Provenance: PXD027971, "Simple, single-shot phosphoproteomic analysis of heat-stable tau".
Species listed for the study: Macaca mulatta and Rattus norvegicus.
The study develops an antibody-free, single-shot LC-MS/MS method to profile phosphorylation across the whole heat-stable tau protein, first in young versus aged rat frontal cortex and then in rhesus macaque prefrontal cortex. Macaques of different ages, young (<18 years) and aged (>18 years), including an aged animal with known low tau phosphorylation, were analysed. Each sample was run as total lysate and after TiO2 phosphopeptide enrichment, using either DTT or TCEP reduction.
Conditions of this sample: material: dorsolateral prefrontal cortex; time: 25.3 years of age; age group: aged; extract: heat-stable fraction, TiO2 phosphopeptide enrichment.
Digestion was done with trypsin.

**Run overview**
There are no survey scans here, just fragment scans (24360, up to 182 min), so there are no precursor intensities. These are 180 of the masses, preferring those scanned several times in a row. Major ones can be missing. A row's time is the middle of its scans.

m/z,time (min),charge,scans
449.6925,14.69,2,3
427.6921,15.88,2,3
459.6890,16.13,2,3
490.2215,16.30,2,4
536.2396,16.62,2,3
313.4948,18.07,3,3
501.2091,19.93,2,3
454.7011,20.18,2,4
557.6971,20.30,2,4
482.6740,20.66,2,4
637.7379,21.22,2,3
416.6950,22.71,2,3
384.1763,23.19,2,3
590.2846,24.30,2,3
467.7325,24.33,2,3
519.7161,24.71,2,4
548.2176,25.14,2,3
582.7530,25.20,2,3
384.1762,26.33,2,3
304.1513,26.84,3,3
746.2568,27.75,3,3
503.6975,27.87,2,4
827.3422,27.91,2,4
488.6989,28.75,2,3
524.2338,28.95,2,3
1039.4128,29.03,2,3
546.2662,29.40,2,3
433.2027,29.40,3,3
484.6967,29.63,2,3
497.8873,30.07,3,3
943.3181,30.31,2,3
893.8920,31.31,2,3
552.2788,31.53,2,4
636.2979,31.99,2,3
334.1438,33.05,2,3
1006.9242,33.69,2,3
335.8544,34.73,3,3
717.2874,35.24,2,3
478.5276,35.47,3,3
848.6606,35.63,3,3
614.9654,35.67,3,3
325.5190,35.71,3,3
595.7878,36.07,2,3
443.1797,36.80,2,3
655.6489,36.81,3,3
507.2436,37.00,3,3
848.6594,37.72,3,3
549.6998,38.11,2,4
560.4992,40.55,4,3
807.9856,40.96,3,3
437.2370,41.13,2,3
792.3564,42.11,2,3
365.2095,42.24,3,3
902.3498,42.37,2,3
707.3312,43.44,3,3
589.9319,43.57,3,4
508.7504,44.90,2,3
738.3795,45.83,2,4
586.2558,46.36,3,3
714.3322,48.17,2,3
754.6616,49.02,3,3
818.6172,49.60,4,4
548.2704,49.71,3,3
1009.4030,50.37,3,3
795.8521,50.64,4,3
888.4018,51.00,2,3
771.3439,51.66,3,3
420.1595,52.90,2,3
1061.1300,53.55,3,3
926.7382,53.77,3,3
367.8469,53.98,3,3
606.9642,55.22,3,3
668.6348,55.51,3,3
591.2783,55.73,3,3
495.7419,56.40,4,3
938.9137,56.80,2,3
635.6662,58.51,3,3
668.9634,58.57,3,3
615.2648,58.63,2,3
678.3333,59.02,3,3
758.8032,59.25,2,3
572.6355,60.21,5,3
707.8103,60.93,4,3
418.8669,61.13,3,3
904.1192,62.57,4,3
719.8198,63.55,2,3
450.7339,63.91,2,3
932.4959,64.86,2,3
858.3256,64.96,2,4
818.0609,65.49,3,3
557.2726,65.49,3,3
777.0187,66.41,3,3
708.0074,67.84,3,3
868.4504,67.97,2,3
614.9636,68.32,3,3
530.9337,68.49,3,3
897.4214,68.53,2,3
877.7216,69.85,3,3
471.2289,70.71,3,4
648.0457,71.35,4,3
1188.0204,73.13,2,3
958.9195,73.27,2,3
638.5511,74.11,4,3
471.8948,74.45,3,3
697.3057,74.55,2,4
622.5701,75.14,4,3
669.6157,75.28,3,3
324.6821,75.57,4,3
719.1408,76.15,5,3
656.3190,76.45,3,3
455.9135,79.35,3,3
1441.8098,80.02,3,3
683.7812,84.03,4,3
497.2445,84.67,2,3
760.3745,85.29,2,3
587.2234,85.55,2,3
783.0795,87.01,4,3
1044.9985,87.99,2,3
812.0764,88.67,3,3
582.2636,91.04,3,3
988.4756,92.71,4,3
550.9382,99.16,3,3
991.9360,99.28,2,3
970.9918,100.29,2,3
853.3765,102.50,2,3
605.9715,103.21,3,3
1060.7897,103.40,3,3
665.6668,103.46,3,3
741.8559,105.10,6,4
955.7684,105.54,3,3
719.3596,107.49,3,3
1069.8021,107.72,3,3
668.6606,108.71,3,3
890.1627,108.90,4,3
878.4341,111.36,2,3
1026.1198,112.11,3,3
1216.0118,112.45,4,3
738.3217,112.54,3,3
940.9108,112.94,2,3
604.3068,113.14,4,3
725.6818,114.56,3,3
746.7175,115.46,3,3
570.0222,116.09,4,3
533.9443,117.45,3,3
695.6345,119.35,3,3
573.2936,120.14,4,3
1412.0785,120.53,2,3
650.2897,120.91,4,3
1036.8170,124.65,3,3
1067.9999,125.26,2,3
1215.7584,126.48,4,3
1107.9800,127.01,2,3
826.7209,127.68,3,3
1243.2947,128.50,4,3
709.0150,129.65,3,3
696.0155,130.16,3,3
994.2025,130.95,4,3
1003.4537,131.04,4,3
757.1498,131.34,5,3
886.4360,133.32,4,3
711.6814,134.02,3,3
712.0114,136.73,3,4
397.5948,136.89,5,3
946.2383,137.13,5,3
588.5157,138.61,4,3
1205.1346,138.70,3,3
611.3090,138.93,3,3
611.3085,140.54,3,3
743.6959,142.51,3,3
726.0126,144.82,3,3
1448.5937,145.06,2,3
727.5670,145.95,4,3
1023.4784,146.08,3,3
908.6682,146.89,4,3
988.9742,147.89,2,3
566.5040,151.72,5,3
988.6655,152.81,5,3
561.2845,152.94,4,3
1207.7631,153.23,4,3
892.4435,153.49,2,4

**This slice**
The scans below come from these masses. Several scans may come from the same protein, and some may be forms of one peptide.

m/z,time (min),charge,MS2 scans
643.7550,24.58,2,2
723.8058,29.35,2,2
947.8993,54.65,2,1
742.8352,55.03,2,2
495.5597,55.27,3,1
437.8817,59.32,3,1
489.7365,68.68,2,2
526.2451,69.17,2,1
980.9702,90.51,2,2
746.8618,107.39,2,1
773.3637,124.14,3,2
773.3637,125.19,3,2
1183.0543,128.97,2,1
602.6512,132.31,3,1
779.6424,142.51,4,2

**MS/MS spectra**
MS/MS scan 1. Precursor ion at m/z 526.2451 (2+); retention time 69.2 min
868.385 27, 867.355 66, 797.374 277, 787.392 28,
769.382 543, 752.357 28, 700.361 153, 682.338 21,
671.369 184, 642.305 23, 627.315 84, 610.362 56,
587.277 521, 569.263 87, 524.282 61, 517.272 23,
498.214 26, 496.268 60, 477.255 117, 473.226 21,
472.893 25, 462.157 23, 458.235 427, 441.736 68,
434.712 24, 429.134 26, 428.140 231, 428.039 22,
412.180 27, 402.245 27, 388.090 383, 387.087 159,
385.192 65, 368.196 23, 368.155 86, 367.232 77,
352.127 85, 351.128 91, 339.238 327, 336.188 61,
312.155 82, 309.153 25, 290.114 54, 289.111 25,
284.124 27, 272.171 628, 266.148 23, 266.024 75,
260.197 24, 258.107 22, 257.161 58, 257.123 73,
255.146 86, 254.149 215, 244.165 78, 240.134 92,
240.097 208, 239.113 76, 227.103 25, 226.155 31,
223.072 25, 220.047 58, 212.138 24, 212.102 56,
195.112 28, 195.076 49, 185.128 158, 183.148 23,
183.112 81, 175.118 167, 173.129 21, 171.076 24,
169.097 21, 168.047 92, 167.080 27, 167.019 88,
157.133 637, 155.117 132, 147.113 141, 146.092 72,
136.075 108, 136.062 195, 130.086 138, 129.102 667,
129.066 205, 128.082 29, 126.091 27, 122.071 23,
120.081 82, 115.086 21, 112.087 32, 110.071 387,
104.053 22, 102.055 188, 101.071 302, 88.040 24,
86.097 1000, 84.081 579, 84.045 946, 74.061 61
Likeliest peptide: AIS(ph)LEGEPR, probability 99%
Protein: Disks large homolog 2 (Dlg2, Q63622, Rattus norvegicus)
Peaks accounted for:
- 84.05: Imm-E-H2O
- 86.10: Imm-L/I
- 102.06: Imm-E
- 112.09: Imm-R-NH3
- 157.13: a2
- 175.12: y1
- 185.13: b2
- 254.15: b3-H3PO4
- 255.15: y2-NH3
- 272.17: y2
- 284.12: internal GEP
- 352.13: b3
- 367.23: b4-H3PO4
- 385.19: y7-H3PO4++
- 441.74: y8-H3PO4++
- 458.24: y4
- 477.26: prec-H3PO4++
- 569.26: y5-H2O
- 587.28: y5
- 682.34: b7-H3PO4
- 700.36: y6
- 769.38: y7-H3PO4
- 867.36: y7

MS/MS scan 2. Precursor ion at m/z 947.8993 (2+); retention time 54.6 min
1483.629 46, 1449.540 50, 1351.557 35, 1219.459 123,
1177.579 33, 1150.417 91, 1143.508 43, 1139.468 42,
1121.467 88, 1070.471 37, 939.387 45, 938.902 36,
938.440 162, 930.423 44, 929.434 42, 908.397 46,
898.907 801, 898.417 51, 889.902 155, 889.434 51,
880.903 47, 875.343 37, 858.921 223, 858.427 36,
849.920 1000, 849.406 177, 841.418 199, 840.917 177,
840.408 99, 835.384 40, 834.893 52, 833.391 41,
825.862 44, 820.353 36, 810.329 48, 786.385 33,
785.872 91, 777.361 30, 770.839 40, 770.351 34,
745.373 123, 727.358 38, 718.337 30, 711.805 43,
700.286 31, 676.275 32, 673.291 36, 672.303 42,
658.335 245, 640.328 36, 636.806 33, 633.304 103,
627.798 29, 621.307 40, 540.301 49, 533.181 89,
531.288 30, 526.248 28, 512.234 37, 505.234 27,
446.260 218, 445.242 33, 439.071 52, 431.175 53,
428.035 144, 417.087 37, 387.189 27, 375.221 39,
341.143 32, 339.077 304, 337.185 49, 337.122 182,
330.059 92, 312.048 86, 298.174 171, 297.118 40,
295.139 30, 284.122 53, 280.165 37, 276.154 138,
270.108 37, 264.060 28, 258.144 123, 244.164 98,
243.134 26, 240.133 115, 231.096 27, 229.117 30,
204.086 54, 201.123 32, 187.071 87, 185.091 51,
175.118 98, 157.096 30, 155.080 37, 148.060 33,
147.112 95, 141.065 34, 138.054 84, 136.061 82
Likeliest peptide: SS(ph)RRSSS(ph)ELSPDAVEK, probability 10% / S(ph)SRRSSS(ph)ELSPDAVEK, probability 10% / S(ph)SRRSSSELS(ph)PDAVEK, probability 5% / SSRRS(ph)SS(ph)ELSPDAVEK, probability 5% / other, probability 70%
The peaks do not settle the modification site.
Protein: Serine/arginine repetitive matrix 2 (SRRM2, A0A1D5RIX1), if the peptide is right
Fragments explained for the first candidate:
- 147.11: y1
- 258.14: y2-H2O
- 276.15: y2
- 280.17: internal LSP-H2O
- 284.12: internal PDA
- 298.17: internal LSP
- 375.22: y3
- 446.26: y4
- 512.23: internal PDAVE
- 640.33: y6-H2O
- 658.34: y6
- 676.28: b12-H3PO4++
- 711.81: b13-H3PO4++
- 727.36: y7-H2O
- 745.37: y7
- 810.33: b14++
- 825.86: b15-H3PO4++
- 841.42: y8-NH3
- 898.91: prec-H3PO4++
- 938.90: prec-H2O++
- 939.39: prec-NH3++
- 1139.47: b10-H3PO4
- 1150.42: b9
- 1219.46: b10-H2O
- 1351.56: b12-H3PO4
- 1449.54: b12

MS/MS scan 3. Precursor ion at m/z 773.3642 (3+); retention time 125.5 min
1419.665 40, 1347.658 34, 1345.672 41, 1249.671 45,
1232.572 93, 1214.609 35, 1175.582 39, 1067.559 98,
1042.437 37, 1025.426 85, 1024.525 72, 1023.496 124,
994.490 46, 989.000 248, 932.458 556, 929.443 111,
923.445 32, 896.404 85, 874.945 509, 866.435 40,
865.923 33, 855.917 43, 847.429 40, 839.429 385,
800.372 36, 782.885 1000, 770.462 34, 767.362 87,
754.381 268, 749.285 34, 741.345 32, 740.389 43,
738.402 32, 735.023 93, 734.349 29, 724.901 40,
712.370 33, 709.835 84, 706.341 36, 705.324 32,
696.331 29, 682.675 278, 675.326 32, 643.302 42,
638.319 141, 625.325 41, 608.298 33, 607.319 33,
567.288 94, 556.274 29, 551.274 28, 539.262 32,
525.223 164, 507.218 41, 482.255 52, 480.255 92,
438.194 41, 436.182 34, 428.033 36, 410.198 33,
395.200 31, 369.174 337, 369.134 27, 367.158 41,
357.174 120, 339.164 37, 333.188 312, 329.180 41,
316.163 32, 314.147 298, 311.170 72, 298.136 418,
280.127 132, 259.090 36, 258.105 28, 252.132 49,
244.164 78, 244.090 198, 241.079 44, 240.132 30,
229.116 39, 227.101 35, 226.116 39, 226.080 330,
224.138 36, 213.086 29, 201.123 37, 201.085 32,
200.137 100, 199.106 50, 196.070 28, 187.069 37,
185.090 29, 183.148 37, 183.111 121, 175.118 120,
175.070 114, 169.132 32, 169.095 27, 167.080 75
Likeliest peptide: SSS(ph)LDALGPTRKEEEASFWK, probability 95%
Protein: Chromosome 1 C1orf198 homolog (C1H1orf198, F6TLD1)
Peaks accounted for:
- 175.07: b2
- 187.07: internal DA
- 199.11: internal PT
- 201.09: internal EA
- 201.12: internal LD-CO
- 229.12: internal LD
- 241.08: internal EE-H2O
- 244.09: b3-H3PO4
- 259.09: internal EE
- 316.16: y2-NH3
- 333.19: y2
- 357.17: b4-H3PO4
- 480.26: y3
- 567.29: y4
- 638.32: y5
- 754.38: y12++
- 767.36: y6
- 782.89: y13++
- 839.43: y14++
- 866.44: y15-NH3++
- 874.95: y15++
- 896.40: y7
- 923.45: y16-H2O++
- 932.46: y16++
- 989.00: y17++
- 1023.50: y18-H3PO4++

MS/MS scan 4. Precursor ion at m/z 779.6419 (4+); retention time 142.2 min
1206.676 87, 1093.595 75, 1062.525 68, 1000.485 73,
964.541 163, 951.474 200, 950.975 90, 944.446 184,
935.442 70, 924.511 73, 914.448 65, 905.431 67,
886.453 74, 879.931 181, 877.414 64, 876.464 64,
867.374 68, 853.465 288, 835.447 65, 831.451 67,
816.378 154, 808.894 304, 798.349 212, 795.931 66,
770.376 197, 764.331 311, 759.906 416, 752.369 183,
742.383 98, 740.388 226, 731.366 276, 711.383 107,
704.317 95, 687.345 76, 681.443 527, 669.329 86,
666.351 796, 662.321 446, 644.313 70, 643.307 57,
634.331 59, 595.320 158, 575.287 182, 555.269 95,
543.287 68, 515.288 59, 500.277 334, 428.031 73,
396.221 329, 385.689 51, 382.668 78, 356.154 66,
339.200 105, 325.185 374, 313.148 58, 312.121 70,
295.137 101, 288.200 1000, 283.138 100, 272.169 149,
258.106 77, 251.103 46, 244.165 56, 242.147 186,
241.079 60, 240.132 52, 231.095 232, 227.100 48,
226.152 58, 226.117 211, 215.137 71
Likeliest peptide: AQPVQAFGSTLQEAAPSQLEGKLPS(ph)PDIR, probability 99%
Protein: Chromosome 1 C1orf198 homolog (C1H1orf198, F6TLD1)
Peaks accounted for:
- 215.14: internal TL
- 226.12: internal QP
- 240.13: internal AAP
- 242.15: internal LQ
- 258.11: internal QE
- 288.20: y2
- 295.14: internal PSQ-H2O
- 313.15: internal PSQ
- 325.19: internal QPV
- 382.67: y6++
- 396.22: b4
- 500.28: y4
- 543.29: internal PVQAF
- 595.32: b6
- 644.31: y11-NH3++
- 666.35: y6-H3PO4
- 711.38: y13-H3PO4++
- 742.38: b7
- 759.91: y14-H3PO4++
- 764.33: y6
- 808.89: y14++
- 877.41: y7
- 879.93: y16++
- 886.45: b9
- 935.44: y17-H2O++
- 944.45: y17++
- 964.54: y9-H3PO4
- 1062.53: y9
- 1093.60: y10-H3PO4
- 1206.68: y11-H3PO4

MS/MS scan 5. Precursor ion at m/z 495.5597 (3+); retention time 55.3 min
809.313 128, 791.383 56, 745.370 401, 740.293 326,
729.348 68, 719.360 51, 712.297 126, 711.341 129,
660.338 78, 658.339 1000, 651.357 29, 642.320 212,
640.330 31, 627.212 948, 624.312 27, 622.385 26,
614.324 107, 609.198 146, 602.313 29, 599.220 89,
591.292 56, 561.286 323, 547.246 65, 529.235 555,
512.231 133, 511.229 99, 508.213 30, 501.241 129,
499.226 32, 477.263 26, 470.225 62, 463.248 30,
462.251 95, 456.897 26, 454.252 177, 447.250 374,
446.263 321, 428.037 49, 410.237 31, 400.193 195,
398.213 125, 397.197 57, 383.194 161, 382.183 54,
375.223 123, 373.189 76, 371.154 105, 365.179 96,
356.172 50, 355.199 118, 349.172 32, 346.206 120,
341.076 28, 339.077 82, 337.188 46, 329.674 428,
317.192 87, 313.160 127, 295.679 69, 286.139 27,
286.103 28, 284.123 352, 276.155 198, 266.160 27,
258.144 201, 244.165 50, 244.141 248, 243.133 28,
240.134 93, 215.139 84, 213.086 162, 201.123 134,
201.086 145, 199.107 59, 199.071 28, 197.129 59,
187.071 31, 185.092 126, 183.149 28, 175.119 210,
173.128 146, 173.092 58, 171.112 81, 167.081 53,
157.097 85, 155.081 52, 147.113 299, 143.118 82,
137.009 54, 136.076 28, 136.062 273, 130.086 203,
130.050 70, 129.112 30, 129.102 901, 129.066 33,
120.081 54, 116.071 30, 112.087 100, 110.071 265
Likeliest peptide: RSS(ph)SELSPDAVEK, probability 80% / RSSS(ph)ELSPDAVEK, probability 10% / RS(ph)SSELSPDAVEK, probability 10%
The peaks do not settle the modification site.
Protein: Serine/arginine repetitive matrix 2 (SRRM2, A0A1D5RIX1)
Fragments explained for the first candidate:
- 112.09: Imm-R-NH3
- 129.10: y1-H2O
- 129.11: a1
- 130.09: y1-NH3
- 143.12: internal AV-CO
- 147.11: y1
- 157.10: internal SP-CO
- 167.08: internal SP-H2O
- 171.11: internal AV
- 173.13: internal LS-CO
- 185.09: internal SP
- 187.07: internal DA
- 201.12: internal LS
- 213.09: internal PD
- 215.14: internal EL-CO
- 243.13: internal EL
- 244.14: b2
- 258.14: y2-H2O
- 276.16: y2
- 284.12: internal PDA
- 286.14: internal DAV
- 313.16: b3-H3PO4
- 329.67: y6++
- 365.18: b7-H3PO4++
- 371.15: internal SPDA
- 373.19: y7++
- 375.22: y3
- 383.19: internal PDAV
- 400.19: b4-H3PO4
- 446.26: y4
- 512.23: internal PDAVE
- 529.24: b5-H3PO4
- 561.29: y5
- 599.22: a5
- 609.20: b5-H2O
- 627.21: b5
- 640.33: y6-H2O
- 642.32: b6-H3PO4
- 658.34: y6
- 712.30: a6
- 729.35: b7-H3PO4
- 740.29: b6
- 745.37: y7
- 809.31: b7-H2O

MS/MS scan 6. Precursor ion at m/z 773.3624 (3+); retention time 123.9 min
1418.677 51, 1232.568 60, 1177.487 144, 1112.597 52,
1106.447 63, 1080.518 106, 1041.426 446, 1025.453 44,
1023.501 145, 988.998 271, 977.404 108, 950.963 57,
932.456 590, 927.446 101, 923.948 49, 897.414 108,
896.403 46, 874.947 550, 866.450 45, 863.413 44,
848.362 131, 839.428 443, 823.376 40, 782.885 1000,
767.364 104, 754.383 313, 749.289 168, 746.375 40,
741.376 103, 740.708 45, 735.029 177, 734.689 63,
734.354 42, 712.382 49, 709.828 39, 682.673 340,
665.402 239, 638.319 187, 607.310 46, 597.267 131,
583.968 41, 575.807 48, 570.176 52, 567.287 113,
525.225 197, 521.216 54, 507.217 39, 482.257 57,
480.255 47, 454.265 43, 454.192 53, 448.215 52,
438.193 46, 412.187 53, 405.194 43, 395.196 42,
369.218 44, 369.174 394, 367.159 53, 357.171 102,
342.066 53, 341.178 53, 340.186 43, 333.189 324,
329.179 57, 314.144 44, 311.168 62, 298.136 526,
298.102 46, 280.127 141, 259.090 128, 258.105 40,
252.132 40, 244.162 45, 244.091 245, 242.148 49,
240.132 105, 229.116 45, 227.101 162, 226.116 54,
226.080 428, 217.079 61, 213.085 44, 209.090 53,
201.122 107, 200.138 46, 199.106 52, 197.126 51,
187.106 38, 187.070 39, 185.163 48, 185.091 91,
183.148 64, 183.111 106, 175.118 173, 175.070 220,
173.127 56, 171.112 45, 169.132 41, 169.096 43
Same precursor as scan 3, but 2 min earlier. Recurring here: scan 3's y5, y6, y7, y13++, y14++, y15++, y16++ and y17++.
Likeliest peptide: SSS(ph)LDALGPTRKEEEASFWK, probability 95%
Protein: Chromosome 1 C1orf198 homolog (C1H1orf198, F6TLD1)
Peaks accounted for:
- 171.11: internal LG
- 175.07: b2
- 187.07: internal DA
- 199.11: internal PT
- 201.12: internal LD-CO
- 229.12: internal LD
- 242.15: internal ALG
- 244.09: b3-H3PO4
- 259.09: internal EE
- 333.19: y2
- 342.07: b3
- 357.17: b4-H3PO4
- 480.26: y3
- 567.29: y4
- 570.18: b5
- 638.32: y5
- 767.36: y6
- 782.89: y13++
- 839.43: y14++
- 874.95: y15++
- 896.40: y7
- 923.95: y16-NH3++
- 932.46: y16++
- 989.00: y17++
- 1023.50: y18-H3PO4++
- 1025.45: y8

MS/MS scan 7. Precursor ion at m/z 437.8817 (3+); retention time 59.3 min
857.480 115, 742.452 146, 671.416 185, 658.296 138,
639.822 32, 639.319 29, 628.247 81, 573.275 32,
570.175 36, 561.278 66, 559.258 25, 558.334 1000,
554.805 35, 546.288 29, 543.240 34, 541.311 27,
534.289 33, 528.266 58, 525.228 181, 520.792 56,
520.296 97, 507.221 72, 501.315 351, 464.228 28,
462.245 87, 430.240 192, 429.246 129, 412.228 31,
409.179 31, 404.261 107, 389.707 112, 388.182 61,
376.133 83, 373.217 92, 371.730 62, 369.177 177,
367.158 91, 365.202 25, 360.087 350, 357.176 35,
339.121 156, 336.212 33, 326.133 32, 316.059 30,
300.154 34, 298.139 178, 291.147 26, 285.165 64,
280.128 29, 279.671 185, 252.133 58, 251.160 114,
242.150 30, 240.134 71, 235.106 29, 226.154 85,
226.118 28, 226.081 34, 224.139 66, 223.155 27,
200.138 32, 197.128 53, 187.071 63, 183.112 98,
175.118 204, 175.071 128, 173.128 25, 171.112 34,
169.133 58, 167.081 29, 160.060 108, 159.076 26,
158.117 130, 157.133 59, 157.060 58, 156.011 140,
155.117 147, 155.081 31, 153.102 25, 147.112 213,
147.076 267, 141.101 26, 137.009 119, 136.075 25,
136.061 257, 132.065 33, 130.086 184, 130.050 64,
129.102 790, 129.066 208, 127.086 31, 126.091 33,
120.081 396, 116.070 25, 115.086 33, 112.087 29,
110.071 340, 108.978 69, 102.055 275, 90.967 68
Compared with scan 6, this peptide measures about 1006.44 Da lighter. The peaks in common include scan 6's b2 and b5. Moved by the same mass, divided by the ion's charge: scan 6's y13++ to 279.67 (y5++ here), y14++ to 336.21 (y6++ here), y15++ to 371.73 (y7++ here), y16++ to 429.25 (y8++ here).
Likeliest peptide: SSS(ph)LDALGPTRK, probability 95%
Protein: Chromosome 1 C1orf198 homolog (C1H1orf198, F6TLD1)
Peaks accounted for:
- 112.09: Imm-R-NH3
- 129.10: y1-H2O
- 130.09: y1-NH3
- 147.08: a2
- 147.11: y1
- 157.06: b2-H2O
- 175.07: b2
- 242.15: internal ALG
- 251.16: y4++
- 279.67: y5++
- 300.15: internal LDA
- 336.21: y6++
- 357.18: b4-H3PO4
- 371.73: y7++
- 404.26: y3
- 412.23: internal GPTR
- 429.25: y8++
- 501.32: y4
- 520.30: y10-H3PO4++
- 541.31: y5-NH3
- 543.24: b6-H3PO4
- 558.33: y5
- 570.18: b5
- 671.42: y6
- 742.45: y7
- 857.48: y8

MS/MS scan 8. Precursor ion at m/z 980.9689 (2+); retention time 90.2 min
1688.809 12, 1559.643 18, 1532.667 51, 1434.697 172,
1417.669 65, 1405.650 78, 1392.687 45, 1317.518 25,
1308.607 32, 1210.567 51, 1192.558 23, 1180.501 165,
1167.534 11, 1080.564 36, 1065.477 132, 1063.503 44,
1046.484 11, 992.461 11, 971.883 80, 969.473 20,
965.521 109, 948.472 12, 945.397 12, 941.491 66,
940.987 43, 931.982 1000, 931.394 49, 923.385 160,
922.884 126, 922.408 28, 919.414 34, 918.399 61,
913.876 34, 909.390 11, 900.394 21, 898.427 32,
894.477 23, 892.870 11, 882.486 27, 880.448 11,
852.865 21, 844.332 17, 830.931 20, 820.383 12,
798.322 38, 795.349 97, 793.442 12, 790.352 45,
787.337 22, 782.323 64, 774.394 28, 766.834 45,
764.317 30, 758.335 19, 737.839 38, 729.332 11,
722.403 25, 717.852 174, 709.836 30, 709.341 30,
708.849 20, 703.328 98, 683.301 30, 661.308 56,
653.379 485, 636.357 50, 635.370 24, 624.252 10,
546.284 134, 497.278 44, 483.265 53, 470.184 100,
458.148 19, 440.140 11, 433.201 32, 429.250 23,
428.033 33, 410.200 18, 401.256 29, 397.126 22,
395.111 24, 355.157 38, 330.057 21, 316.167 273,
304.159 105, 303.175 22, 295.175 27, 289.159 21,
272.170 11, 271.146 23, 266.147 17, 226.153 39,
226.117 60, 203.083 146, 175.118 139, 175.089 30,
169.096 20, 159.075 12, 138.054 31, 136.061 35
Likeliest peptide: MALLPQEDATAS(ph)PPRQR, probability 98%
Protein: Serine/arginine repetitive matrix 2 (SRRM2, A0A1D5RIX1)
Peaks accounted for:
- 175.09: a2
- 175.12: y1
- 203.08: b2
- 226.12: internal PQ
- 303.18: y2
- 316.17: b3
- 355.16: internal PQE
- 401.26: a4
- 429.25: b4
- 470.18: internal PQED
- 483.27: y9-H3PO4++
- 653.38: y5
- 717.85: y13-H3PO4++
- 722.40: y6-H3PO4
- 766.83: y13++
- 774.39: y14-H3PO4++
- 793.44: y7-H3PO4
- 820.38: y6
- 830.93: y15-H3PO4++
- 894.48: y8-H3PO4
- 898.43: b8
- 931.98: prec-H3PO4++
- 965.52: y9-H3PO4
- 969.47: b9
- 992.46: y8
- 1063.50: y9
- 1210.57: b12-H3PO4
- 1434.70: y13-H3PO4
- 1532.67: y13

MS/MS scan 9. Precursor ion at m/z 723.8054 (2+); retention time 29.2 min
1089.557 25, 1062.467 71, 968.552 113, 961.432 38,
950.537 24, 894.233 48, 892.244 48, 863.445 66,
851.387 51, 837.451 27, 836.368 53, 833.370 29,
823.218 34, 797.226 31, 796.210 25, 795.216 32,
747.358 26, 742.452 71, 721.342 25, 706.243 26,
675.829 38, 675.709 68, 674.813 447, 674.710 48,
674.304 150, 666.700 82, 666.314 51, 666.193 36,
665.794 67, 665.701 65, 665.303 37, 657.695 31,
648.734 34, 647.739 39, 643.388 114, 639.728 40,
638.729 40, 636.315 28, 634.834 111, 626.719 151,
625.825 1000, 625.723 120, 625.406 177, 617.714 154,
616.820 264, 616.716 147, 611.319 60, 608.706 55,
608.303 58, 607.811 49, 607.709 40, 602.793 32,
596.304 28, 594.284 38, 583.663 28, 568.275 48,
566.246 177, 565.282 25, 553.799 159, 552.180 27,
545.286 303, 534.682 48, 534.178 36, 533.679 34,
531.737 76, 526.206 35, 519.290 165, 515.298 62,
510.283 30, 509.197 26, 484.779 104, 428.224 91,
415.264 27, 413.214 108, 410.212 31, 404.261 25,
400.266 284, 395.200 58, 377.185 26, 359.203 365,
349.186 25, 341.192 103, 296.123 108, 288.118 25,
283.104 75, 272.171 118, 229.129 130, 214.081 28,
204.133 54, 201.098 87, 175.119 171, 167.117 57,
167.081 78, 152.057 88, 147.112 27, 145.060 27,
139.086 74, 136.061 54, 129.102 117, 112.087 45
Likeliest peptide: SGS(ph)S(ph)PEVKDKPR, probability 95% / S(ph)GSS(ph)PEVKDKPR, probability 5%
The peaks do not settle the modification site.
Protein: Serine/arginine repetitive matrix 2 (SRRM2, A0A1D5RIX1)
Fragments explained for the first candidate:
- 112.09: Imm-R-NH3
- 145.06: b2
- 175.12: y1
- 214.08: b3-H3PO4
- 272.17: y2
- 400.27: y3
- 484.78: y8++
- 515.30: y4
- 519.29: y9-H3PO4++
- 568.28: y9++
- 602.79: y10-H3PO4++
- 643.39: y5
- 674.81: prec-H3PO4++
- 706.24: b7-H3PO4
- 742.45: y6
- 950.54: y8-H2O
- 968.55: y8

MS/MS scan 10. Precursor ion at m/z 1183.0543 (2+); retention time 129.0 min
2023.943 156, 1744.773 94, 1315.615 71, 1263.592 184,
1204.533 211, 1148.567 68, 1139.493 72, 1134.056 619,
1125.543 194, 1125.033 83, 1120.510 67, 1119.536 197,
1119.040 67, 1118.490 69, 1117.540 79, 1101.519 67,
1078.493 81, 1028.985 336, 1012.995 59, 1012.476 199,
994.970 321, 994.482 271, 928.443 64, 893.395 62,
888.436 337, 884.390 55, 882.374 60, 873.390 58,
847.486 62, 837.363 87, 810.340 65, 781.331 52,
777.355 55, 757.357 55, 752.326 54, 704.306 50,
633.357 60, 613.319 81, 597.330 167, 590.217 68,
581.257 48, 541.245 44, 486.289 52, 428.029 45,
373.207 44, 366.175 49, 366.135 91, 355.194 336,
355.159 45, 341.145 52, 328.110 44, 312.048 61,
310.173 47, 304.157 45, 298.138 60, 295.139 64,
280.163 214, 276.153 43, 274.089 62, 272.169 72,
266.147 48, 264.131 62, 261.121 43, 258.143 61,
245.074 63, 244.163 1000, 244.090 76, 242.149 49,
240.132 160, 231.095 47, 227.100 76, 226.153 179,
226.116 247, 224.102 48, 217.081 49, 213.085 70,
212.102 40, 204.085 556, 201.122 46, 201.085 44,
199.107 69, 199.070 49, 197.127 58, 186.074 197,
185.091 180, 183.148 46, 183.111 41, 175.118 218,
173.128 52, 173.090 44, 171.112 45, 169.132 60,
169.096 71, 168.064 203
Likeliest peptide: LPS(ph)PDIRQDDGEDTLFLEPK, probability 99%
Protein: Chromosome 1 C1orf198 homolog (C1H1orf198, F6TLD1)
Peaks accounted for:
- 183.15: a2
- 226.15: y2-H2O
- 244.16: y2
- 280.16: b3-H3PO4
- 355.19: y3-H2O
- 373.21: y3
- 486.29: y4
- 590.22: b5
- 633.36: y5
- 810.34: b14++
- 847.49: y7
- 888.44: y15++
- 994.48: y17++
- 1012.48: b18-H3PO4++
- 1028.99: y18-H3PO4++
- 1119.54: b10-H3PO4
- 1134.06: prec-H3PO4++
- 1148.57: y10
- 1263.59: y11
- 2023.94: b18-H3PO4

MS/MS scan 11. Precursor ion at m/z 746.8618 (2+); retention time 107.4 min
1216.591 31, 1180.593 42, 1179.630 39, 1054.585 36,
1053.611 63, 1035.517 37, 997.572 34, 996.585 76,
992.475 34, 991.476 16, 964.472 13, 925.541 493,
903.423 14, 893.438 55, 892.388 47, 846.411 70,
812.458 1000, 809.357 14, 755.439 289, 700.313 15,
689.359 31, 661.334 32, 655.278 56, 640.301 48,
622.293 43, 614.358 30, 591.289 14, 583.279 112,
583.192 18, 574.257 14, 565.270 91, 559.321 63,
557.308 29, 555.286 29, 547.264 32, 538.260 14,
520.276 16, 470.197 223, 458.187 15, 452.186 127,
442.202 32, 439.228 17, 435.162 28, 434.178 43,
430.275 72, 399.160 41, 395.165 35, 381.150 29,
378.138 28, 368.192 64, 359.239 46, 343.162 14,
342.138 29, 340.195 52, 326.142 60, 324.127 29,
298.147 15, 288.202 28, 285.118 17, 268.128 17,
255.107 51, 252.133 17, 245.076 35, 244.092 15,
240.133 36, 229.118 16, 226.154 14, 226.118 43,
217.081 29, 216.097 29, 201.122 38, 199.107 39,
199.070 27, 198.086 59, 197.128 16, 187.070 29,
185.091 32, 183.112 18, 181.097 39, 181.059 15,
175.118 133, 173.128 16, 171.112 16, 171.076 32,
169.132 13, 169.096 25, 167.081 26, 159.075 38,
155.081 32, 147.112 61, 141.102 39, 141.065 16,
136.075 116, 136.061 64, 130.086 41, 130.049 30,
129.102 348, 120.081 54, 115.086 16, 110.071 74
Likeliest peptide: GSAGS(ph)GAIGPVEAAIR, probability 95%
Protein: BolA-like protein 1 (BOLA1, F7FGU2)
Peaks accounted for:
- 141.07: internal SA-H2O
- 155.08: internal GP
- 159.08: internal SA
- 169.13: internal PV-CO
- 171.11: internal IG
- 175.12: y1
- 197.13: internal PV
- 198.09: b3-H2O
- 201.12: internal VE-CO
- 216.10: b3
- 229.12: internal VE
- 255.11: b4-H2O
- 288.20: y2
- 342.14: b5-H3PO4
- 359.24: y3
- 399.16: b6-H3PO4
- 430.28: y4
- 470.20: b7-H3PO4
- 559.32: y5
- 583.28: b8-H3PO4
- 640.30: b9-H3PO4
- 755.44: y7
- 812.46: y8
- 925.54: y9
- 996.59: y10

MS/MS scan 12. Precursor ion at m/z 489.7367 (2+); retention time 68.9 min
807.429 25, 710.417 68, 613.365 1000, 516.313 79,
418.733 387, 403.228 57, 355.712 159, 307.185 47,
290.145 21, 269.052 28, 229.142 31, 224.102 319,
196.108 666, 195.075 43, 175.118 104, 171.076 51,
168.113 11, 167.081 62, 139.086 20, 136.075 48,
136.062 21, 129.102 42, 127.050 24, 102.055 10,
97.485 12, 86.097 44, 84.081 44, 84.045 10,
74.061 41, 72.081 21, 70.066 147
Likeliest peptide: TS(ph)PPLLDR, probability 90% / T(ph)SPPLLDR, probability 10%
The peaks do not settle the modification site.
Protein: Serine/arginine repetitive matrix 2 (SRRM2, A0A1D5RIX1)
Fragments explained for the first candidate:
- 70.07: Imm-P
- 74.06: a1
- 86.10: Imm-L/I
- 171.08: b2-H3PO4
- 175.12: y1
- 269.05: b2
- 290.15: y2
- 307.19: y5++
- 355.71: y6++
- 403.23: y3
- 516.31: y4
- 613.37: y5
- 710.42: y6

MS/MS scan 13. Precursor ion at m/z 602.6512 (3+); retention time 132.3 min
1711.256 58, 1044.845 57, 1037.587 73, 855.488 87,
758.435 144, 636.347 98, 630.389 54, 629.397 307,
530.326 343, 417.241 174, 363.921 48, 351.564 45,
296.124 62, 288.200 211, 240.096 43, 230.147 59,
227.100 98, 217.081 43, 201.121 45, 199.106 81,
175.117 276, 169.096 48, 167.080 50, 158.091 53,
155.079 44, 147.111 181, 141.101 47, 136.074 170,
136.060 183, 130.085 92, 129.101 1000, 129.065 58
Likeliest peptide: TKLEQALS(ph)PEVLELR, probability 98%
Protein: BolA-like protein 1 (BOLA1, F7FGU2)
Peaks accounted for:
- 158.09: y1-NH3
- 175.12: y1
- 230.15: b2
- 288.20: y2
- 417.24: y3
- 530.33: y4
- 629.40: y5
- 758.44: y6
- 855.49: y7
- 1037.59: y9-H3PO4

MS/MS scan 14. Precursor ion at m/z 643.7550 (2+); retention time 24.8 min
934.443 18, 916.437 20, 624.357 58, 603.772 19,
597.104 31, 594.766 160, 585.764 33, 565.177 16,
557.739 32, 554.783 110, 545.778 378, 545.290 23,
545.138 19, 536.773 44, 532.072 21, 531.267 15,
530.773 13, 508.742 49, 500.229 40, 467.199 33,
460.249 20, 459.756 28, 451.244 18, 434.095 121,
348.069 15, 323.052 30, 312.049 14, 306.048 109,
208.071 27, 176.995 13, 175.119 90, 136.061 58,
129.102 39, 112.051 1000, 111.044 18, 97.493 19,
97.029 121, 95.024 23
Likeliest peptide: GDS(ph)RS(ph)PSHKR, probability 90%
Protein: Serine/arginine repetitive matrix 2 (SRRM2, A0A1D5RIX1)
Peaks accounted for:
- 175.12: y1
- 508.74: y8-H3PO4++
- 557.74: y8++
- 565.18: b5-H3PO4
- 594.77: prec-H3PO4++
- 624.36: y5

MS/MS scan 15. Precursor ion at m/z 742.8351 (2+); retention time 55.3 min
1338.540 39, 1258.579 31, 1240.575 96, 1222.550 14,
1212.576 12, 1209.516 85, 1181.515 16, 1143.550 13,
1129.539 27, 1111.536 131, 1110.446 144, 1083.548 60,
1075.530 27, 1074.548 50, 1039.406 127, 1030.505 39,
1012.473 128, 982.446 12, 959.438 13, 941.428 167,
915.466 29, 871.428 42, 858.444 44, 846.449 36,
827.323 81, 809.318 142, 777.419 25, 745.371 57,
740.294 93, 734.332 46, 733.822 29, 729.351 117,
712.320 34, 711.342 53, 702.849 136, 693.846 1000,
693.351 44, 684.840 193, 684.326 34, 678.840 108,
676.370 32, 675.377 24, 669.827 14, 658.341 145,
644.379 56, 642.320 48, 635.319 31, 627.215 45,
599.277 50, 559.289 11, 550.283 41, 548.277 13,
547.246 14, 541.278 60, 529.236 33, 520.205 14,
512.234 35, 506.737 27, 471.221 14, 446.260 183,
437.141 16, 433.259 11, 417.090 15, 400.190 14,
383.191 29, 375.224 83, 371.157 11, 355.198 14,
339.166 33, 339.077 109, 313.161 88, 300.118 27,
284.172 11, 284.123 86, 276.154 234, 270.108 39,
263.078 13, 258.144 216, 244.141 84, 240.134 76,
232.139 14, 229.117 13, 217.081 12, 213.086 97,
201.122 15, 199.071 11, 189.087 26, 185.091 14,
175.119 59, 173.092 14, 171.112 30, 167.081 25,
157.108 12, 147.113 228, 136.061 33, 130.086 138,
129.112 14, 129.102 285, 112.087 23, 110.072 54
Likeliest peptide: RSS(ph)SELSPDAVEK, probability 90% / RSSS(ph)ELSPDAVEK, probability 5%
The peaks do not settle the modification site.
Protein: Serine/arginine repetitive matrix 2 (SRRM2, A0A1D5RIX1)
Fragments explained for the first candidate:
- 112.09: Imm-R-NH3
- 129.10: y1-H2O
- 129.11: a1
- 130.09: y1-NH3
- 147.11: y1
- 167.08: internal SP-H2O
- 171.11: internal AV
- 185.09: internal SP
- 189.09: internal SE-CO
- 199.07: internal SE-H2O
- 201.12: internal LS
- 213.09: internal PD
- 217.08: internal SE
- 229.12: internal VE
- 244.14: b2
- 258.14: y2-H2O
- 276.15: y2
- 284.12: internal PDA
- 300.12: internal SPD
- 313.16: b3-H3PO4
- 371.16: internal SPDA
- 375.22: y3
- 383.19: internal PDAV
- 400.19: b4-H3PO4
- 446.26: y4
- 471.22: b9-H3PO4++
- 506.74: b10-H3PO4++
- 512.23: internal PDAVE
- 520.21: b9++
- 529.24: b5-H3PO4
- 627.22: b5
- 642.32: b6-H3PO4
- 658.34: y6
- 693.85: prec-H3PO4++
- 729.35: b7-H3PO4
- 733.82: prec-H2O++
- 734.33: prec-NH3++
- 740.29: b6
- 745.37: y7
- 809.32: b7-H2O
- 827.32: b7
- 858.44: y8
- 941.43: b9-H3PO4
- 1012.47: b10-H3PO4
- 1039.41: b9
- 1074.55: y10
- 1110.45: b10
- 1111.54: b11-H3PO4
- 1143.55: y11-H3PO4
- 1181.52: a11
- 1209.52: b11
- 1240.58: b12-H3PO4
- 1338.54: b12

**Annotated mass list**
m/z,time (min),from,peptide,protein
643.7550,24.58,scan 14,GDS(ph)RS(ph)PSHKR,SRRM2
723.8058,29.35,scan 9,SGS(ph)S(ph)PEVKDKPR (site uncertain),SRRM2
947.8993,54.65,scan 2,SS(ph)RRSSS(ph)ELSPDAVEK (only a guess),"SRRM2, if the peptide is right"
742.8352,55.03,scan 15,RSS(ph)SELSPDAVEK (site uncertain),SRRM2
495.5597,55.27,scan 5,RSS(ph)SELSPDAVEK (site uncertain),SRRM2
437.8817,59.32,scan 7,SSS(ph)LDALGPTRK,C1H1orf198
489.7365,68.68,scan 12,TS(ph)PPLLDR (site uncertain),SRRM2
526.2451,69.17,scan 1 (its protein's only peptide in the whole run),AIS(ph)LEGEPR,Dlg2 (rests on one peptide)
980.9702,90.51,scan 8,MALLPQEDATAS(ph)PPRQR,SRRM2
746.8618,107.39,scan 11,GSAGS(ph)GAIGPVEAAIR,BOLA1
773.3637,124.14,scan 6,SSS(ph)LDALGPTRKEEEASFWK,C1H1orf198
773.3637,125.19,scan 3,SSS(ph)LDALGPTRKEEEASFWK,C1H1orf198
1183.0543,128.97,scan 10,LPS(ph)PDIRQDDGEDTLFLEPK,C1H1orf198
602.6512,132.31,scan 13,TKLEQALS(ph)PEVLELR,BOLA1
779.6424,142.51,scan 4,AQPVQAFGSTLQEAAPSQLEGKLPS(ph)PDIR,C1H1orf198

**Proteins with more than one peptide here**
- Scans 3, 4, 6, 7 and 10: 4 peptides of Chromosome 1 C1orf198 homolog (C1H1orf198, F6TLD1). These scans cover residues 173-192 and 265-306 of its 369 residues.
- Scans 5, 8, 9, 12, 14 and 15: 5 peptides of Serine/arginine repetitive matrix 2 (SRRM2, A0A1D5RIX1). These scans cover residues 1168-1184, 1381-1393, 1598-1609, 2397-2404 and 2725-2734 of its 2752 residues. Scan 2 may belong here too.
- Scans 11 and 13: 2 peptides of BolA-like protein 1 (BOLA1, F7FGU2). These scans cover residues 22-52 of its 137 residues.